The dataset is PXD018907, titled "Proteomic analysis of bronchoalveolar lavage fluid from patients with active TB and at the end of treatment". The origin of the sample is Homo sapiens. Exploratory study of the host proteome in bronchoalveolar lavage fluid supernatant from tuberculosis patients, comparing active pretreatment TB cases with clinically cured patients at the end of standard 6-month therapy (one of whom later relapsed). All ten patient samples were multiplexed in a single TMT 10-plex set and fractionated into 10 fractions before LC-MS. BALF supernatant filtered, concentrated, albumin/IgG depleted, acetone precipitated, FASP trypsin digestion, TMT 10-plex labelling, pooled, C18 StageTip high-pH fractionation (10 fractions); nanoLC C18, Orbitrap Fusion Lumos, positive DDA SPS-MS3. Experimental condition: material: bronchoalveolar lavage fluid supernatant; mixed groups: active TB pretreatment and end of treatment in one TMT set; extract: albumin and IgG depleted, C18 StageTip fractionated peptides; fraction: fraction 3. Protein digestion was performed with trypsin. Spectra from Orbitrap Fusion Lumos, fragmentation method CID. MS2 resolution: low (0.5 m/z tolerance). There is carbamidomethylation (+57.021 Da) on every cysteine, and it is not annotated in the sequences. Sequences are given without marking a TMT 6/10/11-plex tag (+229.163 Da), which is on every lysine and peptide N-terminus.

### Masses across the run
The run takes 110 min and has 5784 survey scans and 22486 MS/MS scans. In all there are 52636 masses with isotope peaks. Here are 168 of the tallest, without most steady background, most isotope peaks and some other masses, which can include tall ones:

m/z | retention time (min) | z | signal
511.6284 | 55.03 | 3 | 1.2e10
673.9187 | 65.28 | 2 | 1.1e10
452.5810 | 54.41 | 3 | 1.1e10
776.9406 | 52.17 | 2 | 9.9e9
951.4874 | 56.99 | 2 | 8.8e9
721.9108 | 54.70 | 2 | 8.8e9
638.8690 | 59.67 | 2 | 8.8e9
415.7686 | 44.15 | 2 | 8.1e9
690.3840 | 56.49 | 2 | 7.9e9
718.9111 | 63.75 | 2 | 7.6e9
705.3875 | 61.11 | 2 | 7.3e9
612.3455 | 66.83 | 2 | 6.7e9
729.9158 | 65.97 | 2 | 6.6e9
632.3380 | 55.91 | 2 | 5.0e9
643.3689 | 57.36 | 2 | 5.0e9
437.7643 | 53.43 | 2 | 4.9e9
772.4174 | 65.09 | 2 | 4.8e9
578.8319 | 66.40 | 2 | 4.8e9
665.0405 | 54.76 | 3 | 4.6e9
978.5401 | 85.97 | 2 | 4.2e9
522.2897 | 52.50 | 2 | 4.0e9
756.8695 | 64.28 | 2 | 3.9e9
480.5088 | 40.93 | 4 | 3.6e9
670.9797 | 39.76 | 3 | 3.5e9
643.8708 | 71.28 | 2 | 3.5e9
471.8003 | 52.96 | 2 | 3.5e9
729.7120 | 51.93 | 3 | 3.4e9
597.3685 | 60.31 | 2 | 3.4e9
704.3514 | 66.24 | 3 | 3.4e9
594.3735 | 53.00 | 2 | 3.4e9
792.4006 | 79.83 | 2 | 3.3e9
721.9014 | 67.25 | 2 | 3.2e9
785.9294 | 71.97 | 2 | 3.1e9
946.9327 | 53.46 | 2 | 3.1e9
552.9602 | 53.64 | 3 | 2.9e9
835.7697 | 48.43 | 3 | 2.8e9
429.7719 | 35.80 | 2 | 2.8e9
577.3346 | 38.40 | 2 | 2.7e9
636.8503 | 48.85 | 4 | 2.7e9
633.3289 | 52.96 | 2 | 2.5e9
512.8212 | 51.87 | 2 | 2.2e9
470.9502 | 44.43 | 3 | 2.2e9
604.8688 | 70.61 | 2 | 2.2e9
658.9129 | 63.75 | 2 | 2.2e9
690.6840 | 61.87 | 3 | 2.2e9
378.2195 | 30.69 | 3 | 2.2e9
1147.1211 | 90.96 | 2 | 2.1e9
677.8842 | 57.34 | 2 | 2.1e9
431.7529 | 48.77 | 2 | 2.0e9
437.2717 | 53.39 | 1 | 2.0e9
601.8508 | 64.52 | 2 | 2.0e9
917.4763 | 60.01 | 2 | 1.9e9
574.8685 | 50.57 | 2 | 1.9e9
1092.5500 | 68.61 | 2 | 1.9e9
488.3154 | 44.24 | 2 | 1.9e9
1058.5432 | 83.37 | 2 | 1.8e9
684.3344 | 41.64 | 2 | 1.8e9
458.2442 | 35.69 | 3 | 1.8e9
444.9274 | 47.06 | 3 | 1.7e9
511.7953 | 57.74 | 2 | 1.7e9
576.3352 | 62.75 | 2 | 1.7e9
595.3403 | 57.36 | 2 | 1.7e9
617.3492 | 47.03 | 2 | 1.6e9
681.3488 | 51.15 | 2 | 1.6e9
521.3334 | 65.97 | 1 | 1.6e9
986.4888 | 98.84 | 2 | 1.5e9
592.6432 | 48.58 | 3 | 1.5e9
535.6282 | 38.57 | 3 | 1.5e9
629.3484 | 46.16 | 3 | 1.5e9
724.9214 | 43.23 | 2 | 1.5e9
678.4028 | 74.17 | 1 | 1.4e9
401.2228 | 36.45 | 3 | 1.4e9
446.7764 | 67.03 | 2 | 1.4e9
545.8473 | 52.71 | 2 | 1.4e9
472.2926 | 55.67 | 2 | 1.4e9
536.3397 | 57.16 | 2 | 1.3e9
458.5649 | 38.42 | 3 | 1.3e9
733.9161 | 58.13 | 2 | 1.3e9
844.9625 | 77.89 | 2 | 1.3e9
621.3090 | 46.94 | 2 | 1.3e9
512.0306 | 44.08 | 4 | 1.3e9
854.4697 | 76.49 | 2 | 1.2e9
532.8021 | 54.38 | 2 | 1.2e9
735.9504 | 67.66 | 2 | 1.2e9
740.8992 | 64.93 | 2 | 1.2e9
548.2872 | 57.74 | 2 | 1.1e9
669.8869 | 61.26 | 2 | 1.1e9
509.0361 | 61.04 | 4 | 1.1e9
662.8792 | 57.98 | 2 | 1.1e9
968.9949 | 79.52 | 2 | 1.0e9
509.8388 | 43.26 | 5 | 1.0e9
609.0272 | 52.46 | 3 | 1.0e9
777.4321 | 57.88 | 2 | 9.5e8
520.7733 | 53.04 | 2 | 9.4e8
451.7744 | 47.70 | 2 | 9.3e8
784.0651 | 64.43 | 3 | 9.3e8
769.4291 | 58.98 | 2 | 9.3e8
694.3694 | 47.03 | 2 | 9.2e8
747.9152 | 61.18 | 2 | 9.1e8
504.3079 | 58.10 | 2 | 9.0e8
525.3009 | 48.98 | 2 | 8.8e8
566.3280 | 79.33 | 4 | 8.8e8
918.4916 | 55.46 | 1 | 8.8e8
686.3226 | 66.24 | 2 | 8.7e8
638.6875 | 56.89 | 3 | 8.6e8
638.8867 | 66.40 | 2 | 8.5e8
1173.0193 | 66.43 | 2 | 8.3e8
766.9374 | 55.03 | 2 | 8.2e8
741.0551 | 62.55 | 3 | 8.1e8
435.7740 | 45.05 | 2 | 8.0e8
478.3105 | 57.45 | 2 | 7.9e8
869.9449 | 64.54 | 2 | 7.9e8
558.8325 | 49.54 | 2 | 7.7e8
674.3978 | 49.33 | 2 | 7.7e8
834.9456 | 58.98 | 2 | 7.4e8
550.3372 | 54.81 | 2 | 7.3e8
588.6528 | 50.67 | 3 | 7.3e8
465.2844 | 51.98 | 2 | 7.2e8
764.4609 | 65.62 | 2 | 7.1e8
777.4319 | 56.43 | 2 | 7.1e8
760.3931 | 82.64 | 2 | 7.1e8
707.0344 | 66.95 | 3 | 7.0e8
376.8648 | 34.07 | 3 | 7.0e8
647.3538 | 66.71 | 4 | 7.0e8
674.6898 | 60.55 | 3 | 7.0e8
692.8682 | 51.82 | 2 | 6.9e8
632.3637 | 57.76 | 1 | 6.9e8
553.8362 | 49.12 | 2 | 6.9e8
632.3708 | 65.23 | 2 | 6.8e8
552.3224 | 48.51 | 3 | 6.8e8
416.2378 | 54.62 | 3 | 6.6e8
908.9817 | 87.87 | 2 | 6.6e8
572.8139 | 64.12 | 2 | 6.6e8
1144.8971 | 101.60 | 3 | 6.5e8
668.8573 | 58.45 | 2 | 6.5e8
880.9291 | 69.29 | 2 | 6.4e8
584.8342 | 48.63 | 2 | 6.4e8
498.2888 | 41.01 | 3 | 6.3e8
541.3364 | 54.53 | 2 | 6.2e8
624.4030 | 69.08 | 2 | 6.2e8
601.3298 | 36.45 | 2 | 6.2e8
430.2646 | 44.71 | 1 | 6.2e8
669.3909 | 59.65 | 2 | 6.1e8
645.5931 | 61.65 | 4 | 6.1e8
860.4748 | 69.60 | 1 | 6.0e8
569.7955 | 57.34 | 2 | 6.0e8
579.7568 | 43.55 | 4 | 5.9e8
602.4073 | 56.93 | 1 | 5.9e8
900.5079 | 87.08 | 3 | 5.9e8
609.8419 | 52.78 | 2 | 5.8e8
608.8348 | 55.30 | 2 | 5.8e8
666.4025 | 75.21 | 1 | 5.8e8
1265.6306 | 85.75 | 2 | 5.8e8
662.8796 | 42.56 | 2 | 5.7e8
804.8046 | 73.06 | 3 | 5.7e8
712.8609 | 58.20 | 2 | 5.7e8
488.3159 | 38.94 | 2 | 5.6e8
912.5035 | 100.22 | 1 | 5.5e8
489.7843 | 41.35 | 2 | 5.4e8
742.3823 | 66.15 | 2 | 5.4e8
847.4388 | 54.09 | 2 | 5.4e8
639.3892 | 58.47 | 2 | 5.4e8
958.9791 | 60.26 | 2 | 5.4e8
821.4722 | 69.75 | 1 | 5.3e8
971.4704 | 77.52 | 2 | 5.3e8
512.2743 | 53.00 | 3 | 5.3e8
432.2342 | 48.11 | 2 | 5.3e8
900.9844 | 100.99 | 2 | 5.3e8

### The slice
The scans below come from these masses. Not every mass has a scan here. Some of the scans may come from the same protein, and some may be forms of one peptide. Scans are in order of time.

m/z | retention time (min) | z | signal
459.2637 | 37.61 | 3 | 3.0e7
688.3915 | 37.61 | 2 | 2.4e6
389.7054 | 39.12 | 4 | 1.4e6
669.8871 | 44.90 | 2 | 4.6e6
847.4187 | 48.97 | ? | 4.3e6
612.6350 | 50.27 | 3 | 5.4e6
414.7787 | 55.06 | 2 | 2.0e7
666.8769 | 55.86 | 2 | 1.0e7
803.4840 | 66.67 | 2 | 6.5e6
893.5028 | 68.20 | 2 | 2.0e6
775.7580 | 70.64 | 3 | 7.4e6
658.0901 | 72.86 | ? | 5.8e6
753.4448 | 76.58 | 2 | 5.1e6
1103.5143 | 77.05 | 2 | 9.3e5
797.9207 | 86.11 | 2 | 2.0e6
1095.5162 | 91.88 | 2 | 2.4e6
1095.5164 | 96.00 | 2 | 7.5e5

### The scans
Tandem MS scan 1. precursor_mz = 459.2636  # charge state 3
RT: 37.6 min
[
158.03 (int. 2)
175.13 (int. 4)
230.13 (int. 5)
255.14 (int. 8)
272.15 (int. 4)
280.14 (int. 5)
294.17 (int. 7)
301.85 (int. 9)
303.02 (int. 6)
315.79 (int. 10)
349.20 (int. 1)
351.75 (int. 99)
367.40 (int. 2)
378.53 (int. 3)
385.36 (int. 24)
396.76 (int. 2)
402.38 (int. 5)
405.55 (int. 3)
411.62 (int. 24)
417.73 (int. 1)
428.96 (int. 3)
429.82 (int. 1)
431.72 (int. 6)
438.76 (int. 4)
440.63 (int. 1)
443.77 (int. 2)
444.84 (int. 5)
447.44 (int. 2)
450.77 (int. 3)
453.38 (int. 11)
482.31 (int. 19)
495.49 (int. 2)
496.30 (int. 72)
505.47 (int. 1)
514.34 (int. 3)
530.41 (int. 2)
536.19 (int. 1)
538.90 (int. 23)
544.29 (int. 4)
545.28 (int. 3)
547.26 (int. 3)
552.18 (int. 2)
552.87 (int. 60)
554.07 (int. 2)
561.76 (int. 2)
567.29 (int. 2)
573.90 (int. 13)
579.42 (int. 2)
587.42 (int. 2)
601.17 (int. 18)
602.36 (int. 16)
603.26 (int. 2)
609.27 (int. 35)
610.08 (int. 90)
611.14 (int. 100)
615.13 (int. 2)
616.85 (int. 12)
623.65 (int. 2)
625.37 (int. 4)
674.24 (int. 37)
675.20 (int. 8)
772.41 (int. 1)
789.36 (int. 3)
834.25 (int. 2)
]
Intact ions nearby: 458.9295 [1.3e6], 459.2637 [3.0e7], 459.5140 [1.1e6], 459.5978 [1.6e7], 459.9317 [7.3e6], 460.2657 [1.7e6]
Peaks accounted for:
y1	175.13
y2-NH3	255.14
y2	272.15
b2++	351.75
y3	385.36
p-H2O+++	453.38
b4++	496.30
y4	514.34
b5++	552.87
b1	587.42
b6++	601.17
y5	674.24
y5 13C	675.20
y6	789.36
Leading candidate: KDCELPR [99%]
Protein: Complement factor I (CFI, P05156)

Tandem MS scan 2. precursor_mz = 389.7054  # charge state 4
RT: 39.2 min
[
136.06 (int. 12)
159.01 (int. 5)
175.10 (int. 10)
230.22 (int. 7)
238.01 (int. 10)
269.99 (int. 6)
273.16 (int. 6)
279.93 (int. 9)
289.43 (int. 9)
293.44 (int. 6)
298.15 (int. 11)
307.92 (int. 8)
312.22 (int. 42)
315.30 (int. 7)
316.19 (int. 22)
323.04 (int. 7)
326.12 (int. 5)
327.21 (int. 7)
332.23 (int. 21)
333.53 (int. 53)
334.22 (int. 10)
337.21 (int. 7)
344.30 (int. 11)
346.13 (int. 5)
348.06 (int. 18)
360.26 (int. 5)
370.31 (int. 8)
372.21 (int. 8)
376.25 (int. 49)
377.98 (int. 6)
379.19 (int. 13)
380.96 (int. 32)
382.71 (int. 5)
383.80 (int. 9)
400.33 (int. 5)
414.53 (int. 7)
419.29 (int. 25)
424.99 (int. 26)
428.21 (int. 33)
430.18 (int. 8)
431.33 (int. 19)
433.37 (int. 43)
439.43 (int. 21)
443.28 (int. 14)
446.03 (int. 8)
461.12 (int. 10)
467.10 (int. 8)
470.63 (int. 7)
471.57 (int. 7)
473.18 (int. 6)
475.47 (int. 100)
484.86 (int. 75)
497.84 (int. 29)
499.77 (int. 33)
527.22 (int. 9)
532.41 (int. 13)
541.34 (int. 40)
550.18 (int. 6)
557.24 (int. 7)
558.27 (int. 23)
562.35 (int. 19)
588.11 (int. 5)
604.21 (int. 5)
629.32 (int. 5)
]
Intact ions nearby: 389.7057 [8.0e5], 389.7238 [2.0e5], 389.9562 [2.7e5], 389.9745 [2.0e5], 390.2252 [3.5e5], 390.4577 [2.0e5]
Peaks accounted for:
Imm-Y	136.06
y1	175.10
y2	312.22
a1	316.19
y7+++	333.53
b1	344.30
y8+++	372.21
b5++	428.21
y6++	431.33
b2	443.28
y3	475.47
b6++	484.86
y7++	499.77
b7-H2O++	532.41
b7++	541.34
b3	558.27
Leading candidate: NVDHCLLYHR [99%]
Protein: Ectonucleotide pyrophosphatase/phosphodiesterase family member 3 (ENPP3, O14638)

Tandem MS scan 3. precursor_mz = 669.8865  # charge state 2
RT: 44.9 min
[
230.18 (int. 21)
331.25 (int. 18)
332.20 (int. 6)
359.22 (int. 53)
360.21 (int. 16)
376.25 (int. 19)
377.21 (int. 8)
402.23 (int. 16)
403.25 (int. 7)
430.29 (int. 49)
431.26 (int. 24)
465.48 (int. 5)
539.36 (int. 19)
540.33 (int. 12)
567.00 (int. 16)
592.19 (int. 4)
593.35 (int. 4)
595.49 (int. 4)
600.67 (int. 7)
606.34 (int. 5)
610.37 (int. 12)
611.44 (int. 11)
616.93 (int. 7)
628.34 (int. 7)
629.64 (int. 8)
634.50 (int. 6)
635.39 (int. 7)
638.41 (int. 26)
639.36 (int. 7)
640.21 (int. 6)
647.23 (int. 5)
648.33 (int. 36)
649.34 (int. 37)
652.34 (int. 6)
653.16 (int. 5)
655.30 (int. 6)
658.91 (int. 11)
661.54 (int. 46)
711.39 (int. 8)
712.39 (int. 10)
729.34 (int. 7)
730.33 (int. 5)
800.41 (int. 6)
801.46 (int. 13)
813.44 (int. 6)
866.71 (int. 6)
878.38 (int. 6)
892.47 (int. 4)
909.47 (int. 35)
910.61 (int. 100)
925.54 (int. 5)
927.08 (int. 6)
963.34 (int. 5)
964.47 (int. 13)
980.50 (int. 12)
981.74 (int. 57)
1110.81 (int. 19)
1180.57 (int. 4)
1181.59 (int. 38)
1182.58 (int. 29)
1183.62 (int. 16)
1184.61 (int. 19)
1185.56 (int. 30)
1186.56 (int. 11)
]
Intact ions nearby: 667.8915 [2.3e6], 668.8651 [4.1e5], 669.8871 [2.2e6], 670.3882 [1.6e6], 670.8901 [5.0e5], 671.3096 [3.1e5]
Peaks accounted for:
a1	331.25
b1	359.22
b1 13C	360.21
y1	376.25
a2	402.23
b2	430.29
y2	539.36
y3	610.37
b4	628.34
b5	729.34
b6	800.41
y6-NH3	892.47
y6	909.47
y7	980.50
Leading candidate: EAPTTAYK [99%]
Protein: Hematopoietic lineage cell-specific protein (HCLS1, P14317)

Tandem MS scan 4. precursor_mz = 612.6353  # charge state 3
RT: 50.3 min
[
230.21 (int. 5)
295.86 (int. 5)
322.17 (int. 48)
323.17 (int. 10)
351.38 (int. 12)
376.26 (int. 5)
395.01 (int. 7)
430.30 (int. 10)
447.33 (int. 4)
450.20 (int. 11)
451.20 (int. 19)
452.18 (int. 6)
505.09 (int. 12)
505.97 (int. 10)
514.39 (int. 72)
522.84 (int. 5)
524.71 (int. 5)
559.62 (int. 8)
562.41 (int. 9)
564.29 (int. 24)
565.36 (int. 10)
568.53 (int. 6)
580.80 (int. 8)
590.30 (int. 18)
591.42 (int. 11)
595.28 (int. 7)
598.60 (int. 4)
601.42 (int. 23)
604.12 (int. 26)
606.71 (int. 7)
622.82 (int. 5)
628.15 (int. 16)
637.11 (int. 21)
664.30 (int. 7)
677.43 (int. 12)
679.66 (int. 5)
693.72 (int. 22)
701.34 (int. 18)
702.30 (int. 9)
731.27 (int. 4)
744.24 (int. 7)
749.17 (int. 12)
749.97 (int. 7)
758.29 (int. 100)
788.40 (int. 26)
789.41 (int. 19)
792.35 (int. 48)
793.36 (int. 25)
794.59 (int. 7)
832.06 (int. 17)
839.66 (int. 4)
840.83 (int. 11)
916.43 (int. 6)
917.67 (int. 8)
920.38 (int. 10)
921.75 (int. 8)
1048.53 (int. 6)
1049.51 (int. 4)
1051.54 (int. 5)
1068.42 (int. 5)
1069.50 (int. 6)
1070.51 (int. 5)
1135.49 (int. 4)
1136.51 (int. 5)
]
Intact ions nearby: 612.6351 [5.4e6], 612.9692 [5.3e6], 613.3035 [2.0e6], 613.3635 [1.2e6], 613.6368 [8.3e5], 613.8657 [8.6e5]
Peaks accounted for:
y2	322.17
y5++	351.38
b2	430.30
y7-NH3++ or y7-H2O++	450.20
y3	451.20
y3 13C	452.18
y8++	522.84
b7++	524.71
y4	564.29
y4 13C	565.36
b3	590.30
b9++	637.11
b4	677.43
b10++	693.72
y5	701.34
y5 13C	702.30
b11++	758.29
y6	788.40
b5	792.35
b5 13C	793.36
y7	916.43
b6	920.38
b7	1048.53
b7 13C	1049.51
b8	1135.49
Leading candidate: SLCSDQQSHLEFR [99%]
Protein: Vitamin K-dependent protein S (PROS1, P07225)

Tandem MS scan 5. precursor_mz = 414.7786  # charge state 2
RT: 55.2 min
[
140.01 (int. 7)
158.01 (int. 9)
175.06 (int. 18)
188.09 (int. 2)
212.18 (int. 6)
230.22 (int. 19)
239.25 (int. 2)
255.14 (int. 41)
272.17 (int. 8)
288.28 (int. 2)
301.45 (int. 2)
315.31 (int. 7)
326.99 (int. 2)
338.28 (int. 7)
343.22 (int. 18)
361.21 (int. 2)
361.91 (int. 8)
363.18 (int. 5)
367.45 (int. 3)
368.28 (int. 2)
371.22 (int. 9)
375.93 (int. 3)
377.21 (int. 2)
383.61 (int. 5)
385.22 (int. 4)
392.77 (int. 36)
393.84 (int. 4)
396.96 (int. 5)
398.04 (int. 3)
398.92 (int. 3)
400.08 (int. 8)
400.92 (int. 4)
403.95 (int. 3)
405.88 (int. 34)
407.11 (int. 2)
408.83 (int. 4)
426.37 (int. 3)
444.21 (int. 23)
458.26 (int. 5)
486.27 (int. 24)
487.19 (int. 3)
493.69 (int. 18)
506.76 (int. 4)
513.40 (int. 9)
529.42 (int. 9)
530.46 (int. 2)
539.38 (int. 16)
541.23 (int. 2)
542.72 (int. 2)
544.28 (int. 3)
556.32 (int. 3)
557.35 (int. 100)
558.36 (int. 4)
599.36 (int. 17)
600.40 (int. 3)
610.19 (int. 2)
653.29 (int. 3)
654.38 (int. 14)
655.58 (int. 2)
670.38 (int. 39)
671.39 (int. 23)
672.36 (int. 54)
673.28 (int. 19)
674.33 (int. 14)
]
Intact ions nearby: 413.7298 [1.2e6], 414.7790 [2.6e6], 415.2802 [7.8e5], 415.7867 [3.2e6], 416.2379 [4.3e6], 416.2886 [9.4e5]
Peaks accounted for: none
Leading candidate: unknown

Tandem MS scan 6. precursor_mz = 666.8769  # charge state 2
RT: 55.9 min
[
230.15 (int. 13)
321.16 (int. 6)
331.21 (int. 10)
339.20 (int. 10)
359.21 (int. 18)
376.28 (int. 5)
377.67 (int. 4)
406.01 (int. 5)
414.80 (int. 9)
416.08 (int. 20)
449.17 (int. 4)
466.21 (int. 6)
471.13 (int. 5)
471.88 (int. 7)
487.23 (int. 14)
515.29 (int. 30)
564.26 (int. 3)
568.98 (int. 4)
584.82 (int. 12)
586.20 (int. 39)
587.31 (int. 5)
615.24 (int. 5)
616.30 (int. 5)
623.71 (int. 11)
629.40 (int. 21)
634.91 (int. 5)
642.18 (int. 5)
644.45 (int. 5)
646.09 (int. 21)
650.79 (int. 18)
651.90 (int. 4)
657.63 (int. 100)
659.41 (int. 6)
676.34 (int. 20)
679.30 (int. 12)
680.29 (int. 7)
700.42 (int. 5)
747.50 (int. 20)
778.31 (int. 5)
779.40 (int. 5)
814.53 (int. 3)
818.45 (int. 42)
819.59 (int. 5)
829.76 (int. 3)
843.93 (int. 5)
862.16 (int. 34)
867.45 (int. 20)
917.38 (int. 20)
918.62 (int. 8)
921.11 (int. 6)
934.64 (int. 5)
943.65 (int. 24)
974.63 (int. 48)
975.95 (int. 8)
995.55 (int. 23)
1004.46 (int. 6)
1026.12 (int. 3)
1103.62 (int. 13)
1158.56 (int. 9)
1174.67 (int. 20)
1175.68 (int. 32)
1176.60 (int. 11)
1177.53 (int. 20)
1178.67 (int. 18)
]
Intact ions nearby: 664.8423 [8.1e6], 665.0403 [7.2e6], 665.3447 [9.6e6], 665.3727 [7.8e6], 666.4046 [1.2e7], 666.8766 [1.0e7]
Peaks accounted for:
y2-NH3	321.16
a1	331.21
b1	359.21
b2	416.08
y3-NH3	449.17
y3	466.21
a3	487.23
b3	515.29
b4	586.20
b4 13C	587.31
a5	629.40
p-H2O++	657.63
y5-NH3	659.41
y5	676.34
y6	747.50
y7	818.45
y7 13C	819.59
b7	867.45
y8	917.38
y9	974.63
b8	995.55
b9	1158.56
Leading candidate: EGVAAPLQYR [99%]
Protein: Osteoclast-associated immunoglobulin-like receptor (OSCAR, Q8IYS5)

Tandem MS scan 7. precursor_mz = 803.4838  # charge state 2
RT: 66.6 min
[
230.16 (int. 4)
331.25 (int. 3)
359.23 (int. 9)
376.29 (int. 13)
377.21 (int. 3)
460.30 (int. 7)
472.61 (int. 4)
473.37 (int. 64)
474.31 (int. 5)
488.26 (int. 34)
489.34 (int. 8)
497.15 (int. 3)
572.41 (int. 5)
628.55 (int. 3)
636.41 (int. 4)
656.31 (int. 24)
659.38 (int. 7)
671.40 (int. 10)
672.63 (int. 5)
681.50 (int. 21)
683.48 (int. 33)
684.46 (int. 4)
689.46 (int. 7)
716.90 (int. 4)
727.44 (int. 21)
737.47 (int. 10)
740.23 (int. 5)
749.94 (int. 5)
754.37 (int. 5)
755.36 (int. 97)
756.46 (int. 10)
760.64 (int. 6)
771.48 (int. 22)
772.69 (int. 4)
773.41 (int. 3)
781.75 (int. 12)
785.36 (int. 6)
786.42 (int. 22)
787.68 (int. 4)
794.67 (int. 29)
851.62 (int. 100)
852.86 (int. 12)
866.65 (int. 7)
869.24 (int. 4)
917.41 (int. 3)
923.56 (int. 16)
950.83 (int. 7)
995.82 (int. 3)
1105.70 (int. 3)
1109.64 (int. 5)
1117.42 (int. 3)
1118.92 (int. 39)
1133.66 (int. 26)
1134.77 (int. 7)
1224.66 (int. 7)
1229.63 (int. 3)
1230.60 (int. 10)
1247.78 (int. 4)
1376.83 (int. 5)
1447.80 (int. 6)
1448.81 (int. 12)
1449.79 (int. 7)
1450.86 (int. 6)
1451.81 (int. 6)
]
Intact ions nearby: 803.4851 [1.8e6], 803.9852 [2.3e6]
Peaks accounted for:
a1	331.25
b1	359.23
y1	376.29
y1 13C	377.21
a2	460.30
y2	473.37
y2 13C	474.31
b2	488.26
b2 13C	489.34
b4	656.31
y4	683.48
y4 13C	684.46
a5	727.44
y5-NH3 or b5-H2O	737.47
b5	755.36
b5 13C	756.46
p-H2O++	794.67
y6	851.62
b7	923.56
a9	1105.70
y9	1118.92
b9	1133.66
b9 13C	1134.77
b10	1230.60
y10	1247.78
Leading candidate: EEPAVPAPLPK [99%]
Protein: Hematopoietic lineage cell-specific protein (HCLS1, P14317)

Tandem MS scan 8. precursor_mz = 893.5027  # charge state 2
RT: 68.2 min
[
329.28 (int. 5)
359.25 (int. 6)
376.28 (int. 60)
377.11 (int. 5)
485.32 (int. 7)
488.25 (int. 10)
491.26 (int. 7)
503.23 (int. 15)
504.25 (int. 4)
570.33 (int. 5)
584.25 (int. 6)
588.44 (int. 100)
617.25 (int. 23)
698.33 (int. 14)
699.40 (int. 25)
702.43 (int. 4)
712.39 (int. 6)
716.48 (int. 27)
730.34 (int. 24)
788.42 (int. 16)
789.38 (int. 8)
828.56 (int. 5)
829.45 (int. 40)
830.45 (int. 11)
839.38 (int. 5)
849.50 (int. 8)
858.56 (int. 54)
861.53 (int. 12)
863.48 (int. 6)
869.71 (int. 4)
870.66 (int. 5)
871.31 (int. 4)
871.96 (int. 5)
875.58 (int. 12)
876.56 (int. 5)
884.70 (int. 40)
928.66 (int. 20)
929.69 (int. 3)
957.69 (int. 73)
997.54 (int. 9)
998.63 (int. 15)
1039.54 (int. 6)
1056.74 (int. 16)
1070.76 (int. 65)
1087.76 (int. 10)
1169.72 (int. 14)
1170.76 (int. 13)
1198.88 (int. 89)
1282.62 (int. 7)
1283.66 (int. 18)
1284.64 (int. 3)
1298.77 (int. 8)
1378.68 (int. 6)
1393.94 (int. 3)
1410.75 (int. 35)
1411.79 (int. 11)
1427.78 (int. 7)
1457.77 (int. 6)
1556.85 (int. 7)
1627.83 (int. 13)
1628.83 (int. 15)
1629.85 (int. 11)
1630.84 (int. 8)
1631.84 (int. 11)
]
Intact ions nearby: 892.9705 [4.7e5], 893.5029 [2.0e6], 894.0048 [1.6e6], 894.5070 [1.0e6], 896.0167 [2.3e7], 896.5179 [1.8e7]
Peaks accounted for:
y1	376.28
y1 13C	377.11
b2	488.25
y2	491.26
y3-H2O	570.33
y3	588.44
b3	617.25
y4-H2O	698.33
y4-NH3	699.40
a4	702.43
b4-H2O	712.39
y4	716.48
b4	730.34
y5	829.45
y5 13C	830.45
b5	858.56
p-H2O++	884.70
y6	928.66
y6 13C	929.69
b6	957.69
y7-NH3	1039.54
y7	1056.74
b7	1070.76
y8	1169.72
y8 13C	1170.76
b8	1198.88
y9	1298.77
b10-NH3	1393.94
b10	1410.75
b10 13C	1411.79
y10	1427.78
Leading candidate: EEELQVIQPDK [99%]
Protein: Tyrosine-protein phosphatase non-receptor type substrate 1 (SIRPA, P78324) (or a close relative)

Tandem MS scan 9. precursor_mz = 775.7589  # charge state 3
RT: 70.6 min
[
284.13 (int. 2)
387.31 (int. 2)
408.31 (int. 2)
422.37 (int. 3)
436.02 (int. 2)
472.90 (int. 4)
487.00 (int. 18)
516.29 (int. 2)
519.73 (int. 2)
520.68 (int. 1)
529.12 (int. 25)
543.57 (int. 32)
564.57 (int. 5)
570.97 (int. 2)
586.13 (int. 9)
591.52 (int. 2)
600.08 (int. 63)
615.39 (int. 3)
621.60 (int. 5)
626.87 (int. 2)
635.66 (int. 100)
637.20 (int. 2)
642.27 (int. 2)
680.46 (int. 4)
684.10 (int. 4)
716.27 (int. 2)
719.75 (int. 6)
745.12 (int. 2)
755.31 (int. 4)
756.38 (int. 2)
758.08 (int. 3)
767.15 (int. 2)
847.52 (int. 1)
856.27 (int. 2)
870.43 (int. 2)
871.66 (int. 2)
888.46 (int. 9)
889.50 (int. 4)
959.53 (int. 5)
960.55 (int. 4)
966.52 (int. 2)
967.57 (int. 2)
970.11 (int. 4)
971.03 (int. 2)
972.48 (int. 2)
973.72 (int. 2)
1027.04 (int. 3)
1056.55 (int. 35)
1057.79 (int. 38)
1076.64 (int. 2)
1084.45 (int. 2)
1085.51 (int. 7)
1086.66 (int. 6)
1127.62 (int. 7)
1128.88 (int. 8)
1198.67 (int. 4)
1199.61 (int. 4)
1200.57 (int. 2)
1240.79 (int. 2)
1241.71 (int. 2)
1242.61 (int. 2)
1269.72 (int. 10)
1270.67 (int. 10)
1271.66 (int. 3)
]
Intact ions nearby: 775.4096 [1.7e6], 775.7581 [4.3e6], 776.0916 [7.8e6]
Peaks accounted for:
y3	387.31
b5++	422.37
b6++	487.00
y4	516.29
y10++	529.12
b7++	543.57
y11++	564.57
b8++	600.08
y5	615.39
b9++	635.66
b10++	684.10
y8	888.46
y8 13C	889.50
y9	959.53
b16++	970.11
b6	972.48
y10	1056.55
b7	1085.51
y11	1127.62
b8	1198.67
b8 13C	1199.61
b9	1269.72
Leading candidate: AREQEELLAPADGTVELVR [99%]
Protein: Thymidine phosphorylase (TYMP, P19971)

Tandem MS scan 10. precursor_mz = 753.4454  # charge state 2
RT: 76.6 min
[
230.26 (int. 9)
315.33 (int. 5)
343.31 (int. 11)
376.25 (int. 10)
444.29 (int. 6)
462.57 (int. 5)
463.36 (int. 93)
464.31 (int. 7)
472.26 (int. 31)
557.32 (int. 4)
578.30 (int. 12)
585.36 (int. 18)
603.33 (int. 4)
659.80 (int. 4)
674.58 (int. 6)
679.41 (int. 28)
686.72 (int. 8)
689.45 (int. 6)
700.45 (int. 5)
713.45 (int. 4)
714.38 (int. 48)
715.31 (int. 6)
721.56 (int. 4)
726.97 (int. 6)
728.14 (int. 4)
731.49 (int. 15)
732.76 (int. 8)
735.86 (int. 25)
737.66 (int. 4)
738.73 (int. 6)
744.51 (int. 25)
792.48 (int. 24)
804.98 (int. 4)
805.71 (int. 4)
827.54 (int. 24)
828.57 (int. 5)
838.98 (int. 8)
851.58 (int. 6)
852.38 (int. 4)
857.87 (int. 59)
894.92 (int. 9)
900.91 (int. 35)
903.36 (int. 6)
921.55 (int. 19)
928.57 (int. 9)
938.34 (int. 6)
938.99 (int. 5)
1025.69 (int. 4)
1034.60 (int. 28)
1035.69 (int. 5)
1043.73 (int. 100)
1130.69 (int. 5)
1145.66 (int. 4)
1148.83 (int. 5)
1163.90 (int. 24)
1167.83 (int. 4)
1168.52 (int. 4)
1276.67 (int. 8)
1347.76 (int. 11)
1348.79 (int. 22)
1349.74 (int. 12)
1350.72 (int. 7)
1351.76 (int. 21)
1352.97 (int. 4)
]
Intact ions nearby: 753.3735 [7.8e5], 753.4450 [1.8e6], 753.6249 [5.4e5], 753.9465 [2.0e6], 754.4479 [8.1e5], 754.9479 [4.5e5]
Peaks accounted for:
a1	315.33
b1	343.31
y1	376.25
a2	444.29
y2	463.36
y2 13C	464.31
b2	472.26
a3	557.32
y3	578.30
b3	585.36
y4	679.41
b4	714.38
b4 13C	715.31
p-H2O++	744.51
y5	792.48
b5	827.54
b5 13C	828.57
y6	921.55
b6	928.57
b7-H2O	1025.69
y7	1034.60
y7 13C	1035.69
b7	1043.73
b8	1130.69
y8-H2O	1145.66
Leading candidate: LELEITDSK [99%]
Protein: General vesicular transport factor p115 (USO1, O60763)

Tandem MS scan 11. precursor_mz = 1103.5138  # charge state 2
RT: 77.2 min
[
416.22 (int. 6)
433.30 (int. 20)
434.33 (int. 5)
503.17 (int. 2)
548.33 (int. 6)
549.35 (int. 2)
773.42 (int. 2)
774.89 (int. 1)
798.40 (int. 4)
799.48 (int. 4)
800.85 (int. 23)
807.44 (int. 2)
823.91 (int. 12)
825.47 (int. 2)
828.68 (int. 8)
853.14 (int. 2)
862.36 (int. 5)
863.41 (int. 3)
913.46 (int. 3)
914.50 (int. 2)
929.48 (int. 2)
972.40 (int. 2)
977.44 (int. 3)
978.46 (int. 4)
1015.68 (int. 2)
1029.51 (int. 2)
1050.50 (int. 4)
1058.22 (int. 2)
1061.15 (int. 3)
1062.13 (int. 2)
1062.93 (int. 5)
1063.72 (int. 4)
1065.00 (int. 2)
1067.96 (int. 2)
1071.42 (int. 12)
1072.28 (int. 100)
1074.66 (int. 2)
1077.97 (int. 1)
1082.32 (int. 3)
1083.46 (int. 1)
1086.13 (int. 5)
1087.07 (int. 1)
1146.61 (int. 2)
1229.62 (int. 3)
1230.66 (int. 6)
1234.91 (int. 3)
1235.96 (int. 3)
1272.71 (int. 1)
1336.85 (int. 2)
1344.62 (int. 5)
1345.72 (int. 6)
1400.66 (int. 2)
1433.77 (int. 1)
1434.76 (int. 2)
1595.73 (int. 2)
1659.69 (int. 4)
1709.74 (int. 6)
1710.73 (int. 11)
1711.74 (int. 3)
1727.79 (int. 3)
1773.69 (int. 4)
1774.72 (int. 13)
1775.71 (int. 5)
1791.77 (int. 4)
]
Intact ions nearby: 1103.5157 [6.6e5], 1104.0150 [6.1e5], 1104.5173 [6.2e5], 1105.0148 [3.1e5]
Peaks accounted for:
y2	433.30
y2 13C	434.33
b3	503.17
y3	548.33
y3 13C	549.35
y5	807.44
b6	862.36
b6 13C	863.41
b7	977.44
y8	1229.62
y9	1344.62
b13	1773.69
Leading candidate: ADSPM(ox)DDFFQCVN(deam)GK [80%]
Protein: Complement factor I (CFI, P05156), if the peptide is right

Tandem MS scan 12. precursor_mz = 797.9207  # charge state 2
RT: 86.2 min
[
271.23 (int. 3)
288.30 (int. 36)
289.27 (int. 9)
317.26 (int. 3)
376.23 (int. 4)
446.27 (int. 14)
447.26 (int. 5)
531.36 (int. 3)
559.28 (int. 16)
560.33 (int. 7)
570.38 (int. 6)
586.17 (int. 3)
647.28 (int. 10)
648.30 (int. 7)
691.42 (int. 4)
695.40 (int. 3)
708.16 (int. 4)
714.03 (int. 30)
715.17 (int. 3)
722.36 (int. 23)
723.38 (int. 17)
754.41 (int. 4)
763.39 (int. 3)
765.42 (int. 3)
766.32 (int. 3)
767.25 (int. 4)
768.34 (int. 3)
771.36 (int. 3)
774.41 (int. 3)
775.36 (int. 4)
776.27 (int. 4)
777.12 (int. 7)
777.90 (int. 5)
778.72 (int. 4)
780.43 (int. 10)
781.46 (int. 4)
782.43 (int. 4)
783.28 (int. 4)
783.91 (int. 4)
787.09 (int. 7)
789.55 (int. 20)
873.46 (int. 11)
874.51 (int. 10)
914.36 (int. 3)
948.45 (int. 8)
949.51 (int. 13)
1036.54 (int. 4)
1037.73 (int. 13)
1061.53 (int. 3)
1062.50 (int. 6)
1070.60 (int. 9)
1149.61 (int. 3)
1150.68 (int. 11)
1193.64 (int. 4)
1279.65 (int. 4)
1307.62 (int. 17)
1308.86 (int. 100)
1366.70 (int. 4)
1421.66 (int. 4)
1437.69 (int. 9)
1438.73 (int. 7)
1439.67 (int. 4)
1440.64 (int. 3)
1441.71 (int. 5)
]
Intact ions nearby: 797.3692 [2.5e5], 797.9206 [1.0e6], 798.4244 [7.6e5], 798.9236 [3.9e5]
Peaks accounted for:
y2-NH3	271.23
y2	288.30
b1	317.26
b2	446.27
b2 13C	447.26
a3	531.36
b3	559.28
b3 13C	560.33
y5	647.28
b4	722.36
y7	873.46
b6	948.45
y8	1036.54
b7	1061.53
y9	1149.61
a9	1279.65
b9	1307.62
Leading candidate: SEIYPELMDLR [99%]
Protein: Glycerophosphocholine phosphodiesterase GPCPD1 (GPCPD1, Q9NPB8)

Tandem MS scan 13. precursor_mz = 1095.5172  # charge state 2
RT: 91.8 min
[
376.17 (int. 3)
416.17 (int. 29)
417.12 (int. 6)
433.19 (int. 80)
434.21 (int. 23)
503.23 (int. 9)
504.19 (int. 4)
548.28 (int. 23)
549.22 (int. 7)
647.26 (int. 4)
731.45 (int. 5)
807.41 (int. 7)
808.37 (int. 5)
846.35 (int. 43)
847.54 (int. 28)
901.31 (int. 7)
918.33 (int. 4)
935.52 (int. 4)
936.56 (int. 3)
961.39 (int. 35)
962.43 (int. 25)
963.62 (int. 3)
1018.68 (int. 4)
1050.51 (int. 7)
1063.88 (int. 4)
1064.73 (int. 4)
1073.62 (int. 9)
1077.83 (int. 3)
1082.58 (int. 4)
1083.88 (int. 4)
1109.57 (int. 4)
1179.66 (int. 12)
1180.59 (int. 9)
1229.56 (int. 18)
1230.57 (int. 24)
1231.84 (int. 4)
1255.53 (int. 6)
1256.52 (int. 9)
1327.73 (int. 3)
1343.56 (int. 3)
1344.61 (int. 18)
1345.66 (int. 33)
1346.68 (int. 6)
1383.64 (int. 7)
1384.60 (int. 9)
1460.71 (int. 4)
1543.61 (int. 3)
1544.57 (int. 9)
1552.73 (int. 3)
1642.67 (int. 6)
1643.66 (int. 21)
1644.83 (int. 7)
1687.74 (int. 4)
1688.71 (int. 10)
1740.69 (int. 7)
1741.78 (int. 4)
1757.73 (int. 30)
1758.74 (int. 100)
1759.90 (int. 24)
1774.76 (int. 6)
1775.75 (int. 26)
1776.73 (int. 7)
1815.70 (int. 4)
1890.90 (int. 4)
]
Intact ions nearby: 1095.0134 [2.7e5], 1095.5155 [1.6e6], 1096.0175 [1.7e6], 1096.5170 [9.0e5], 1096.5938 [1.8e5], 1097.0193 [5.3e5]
Peaks accounted for:
y1	376.17
b2	416.17
b2 13C	417.12
y2	433.19
y2 13C	434.21
b3	503.23
b3 13C	504.19
y3	548.28
y3 13C	549.22
y4	647.26
b5	731.45
y5	807.41
b6	846.35
b6 13C	847.54
y6-NH3	918.33
y6	935.52
b7	961.39
b7 13C	962.43
y7	1082.58
y8	1229.56
b9	1255.53
y9-NH3	1327.73
y9	1344.61
b10	1383.64
b11	1543.61
b12	1642.67
y12	1687.74
b13-NH3	1740.69
b13-NH3 13C	1741.78
b13	1757.73
y13	1774.76
Leading candidate: ADSPMDDFFQCVN(deam)GK [99%]
Protein: Complement factor I (CFI, P05156)

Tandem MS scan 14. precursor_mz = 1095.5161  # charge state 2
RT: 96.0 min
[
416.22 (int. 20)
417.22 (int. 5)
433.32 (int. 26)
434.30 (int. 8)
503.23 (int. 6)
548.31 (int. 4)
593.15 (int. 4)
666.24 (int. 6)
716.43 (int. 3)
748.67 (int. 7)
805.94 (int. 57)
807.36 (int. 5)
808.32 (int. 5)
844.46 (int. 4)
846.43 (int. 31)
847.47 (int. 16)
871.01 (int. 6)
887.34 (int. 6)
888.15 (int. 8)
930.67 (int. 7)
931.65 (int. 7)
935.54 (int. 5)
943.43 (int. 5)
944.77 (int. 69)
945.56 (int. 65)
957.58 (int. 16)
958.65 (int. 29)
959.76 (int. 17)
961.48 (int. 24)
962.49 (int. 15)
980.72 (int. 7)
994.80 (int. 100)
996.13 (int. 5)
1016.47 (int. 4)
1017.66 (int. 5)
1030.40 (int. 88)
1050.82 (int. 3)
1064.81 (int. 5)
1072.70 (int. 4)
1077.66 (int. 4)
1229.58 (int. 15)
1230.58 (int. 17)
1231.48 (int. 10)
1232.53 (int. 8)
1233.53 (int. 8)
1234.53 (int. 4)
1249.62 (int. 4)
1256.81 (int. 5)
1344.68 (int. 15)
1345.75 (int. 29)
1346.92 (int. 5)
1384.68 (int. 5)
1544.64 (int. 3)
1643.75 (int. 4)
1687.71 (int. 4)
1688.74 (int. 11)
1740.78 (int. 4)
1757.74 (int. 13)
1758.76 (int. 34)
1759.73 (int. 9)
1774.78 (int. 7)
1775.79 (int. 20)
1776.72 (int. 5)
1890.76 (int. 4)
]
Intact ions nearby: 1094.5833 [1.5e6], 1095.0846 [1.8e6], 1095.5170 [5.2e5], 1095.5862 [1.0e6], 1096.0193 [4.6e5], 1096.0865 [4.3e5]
Peaks accounted for:
b2	416.22
b2 13C	417.22
y2	433.32
y2 13C	434.30
b3	503.23
y3	548.31
y5	807.36
y12++	844.46
b6	846.43
b6 13C	847.47
y13++	888.15
y6	935.54
b7-H2O	943.43
b7	961.48
b7 13C	962.49
y8	1229.58
y9	1344.68
y12	1687.71
b13-NH3	1740.78
b13	1757.74
y13	1774.78
Leading candidate: ADSPMDDFFQCVN(deam)GK [45%]; or ADSPMDDFFQ(deam)CVNGK [45%]
Protein: Complement factor I (CFI, P05156)

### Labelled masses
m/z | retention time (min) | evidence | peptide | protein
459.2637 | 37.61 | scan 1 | KDCELPR | CFI
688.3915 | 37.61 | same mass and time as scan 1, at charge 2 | KDCELPR | CFI
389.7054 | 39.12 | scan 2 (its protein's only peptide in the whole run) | NVDHCLLYHR | ENPP3 (rests on one peptide)
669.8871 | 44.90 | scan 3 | EAPTTAYK | HCLS1
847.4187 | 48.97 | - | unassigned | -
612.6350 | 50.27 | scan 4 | SLCSDQQSHLEFR | PROS1
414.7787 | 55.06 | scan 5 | unassigned | -
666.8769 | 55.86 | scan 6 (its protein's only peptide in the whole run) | EGVAAPLQYR | OSCAR (rests on one peptide)
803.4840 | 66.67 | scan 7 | EEPAVPAPLPK | HCLS1
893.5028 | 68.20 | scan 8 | EEELQVIQPDK | SIRPA (or a close relative)
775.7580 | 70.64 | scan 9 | AREQEELLAPADGTVELVR | TYMP
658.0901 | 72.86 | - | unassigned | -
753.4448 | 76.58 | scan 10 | LELEITDSK | USO1
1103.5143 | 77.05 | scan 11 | ADSPM(ox)DDFFQCVN(deam)GK (uncertain) | CFI, if the peptide is right
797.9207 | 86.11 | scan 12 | SEIYPELMDLR | GPCPD1
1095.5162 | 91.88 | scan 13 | ADSPMDDFFQCVN(deam)GK | CFI
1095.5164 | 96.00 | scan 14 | ADSPMDDFFQCVN(deam)GK (site uncertain) | CFI

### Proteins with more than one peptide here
- Scans 1, 13 and 14: 2 peptides of Complement factor I (CFI, P05156). These scans cover residues 219-233 and 442-448 of its 583 residues. Scan 11 may belong here too.
- Scans 3 and 7: 2 peptides of Hematopoietic lineage cell-specific protein (HCLS1, P14317). These scans cover residues 216-223 and 286-296 of its 486 residues.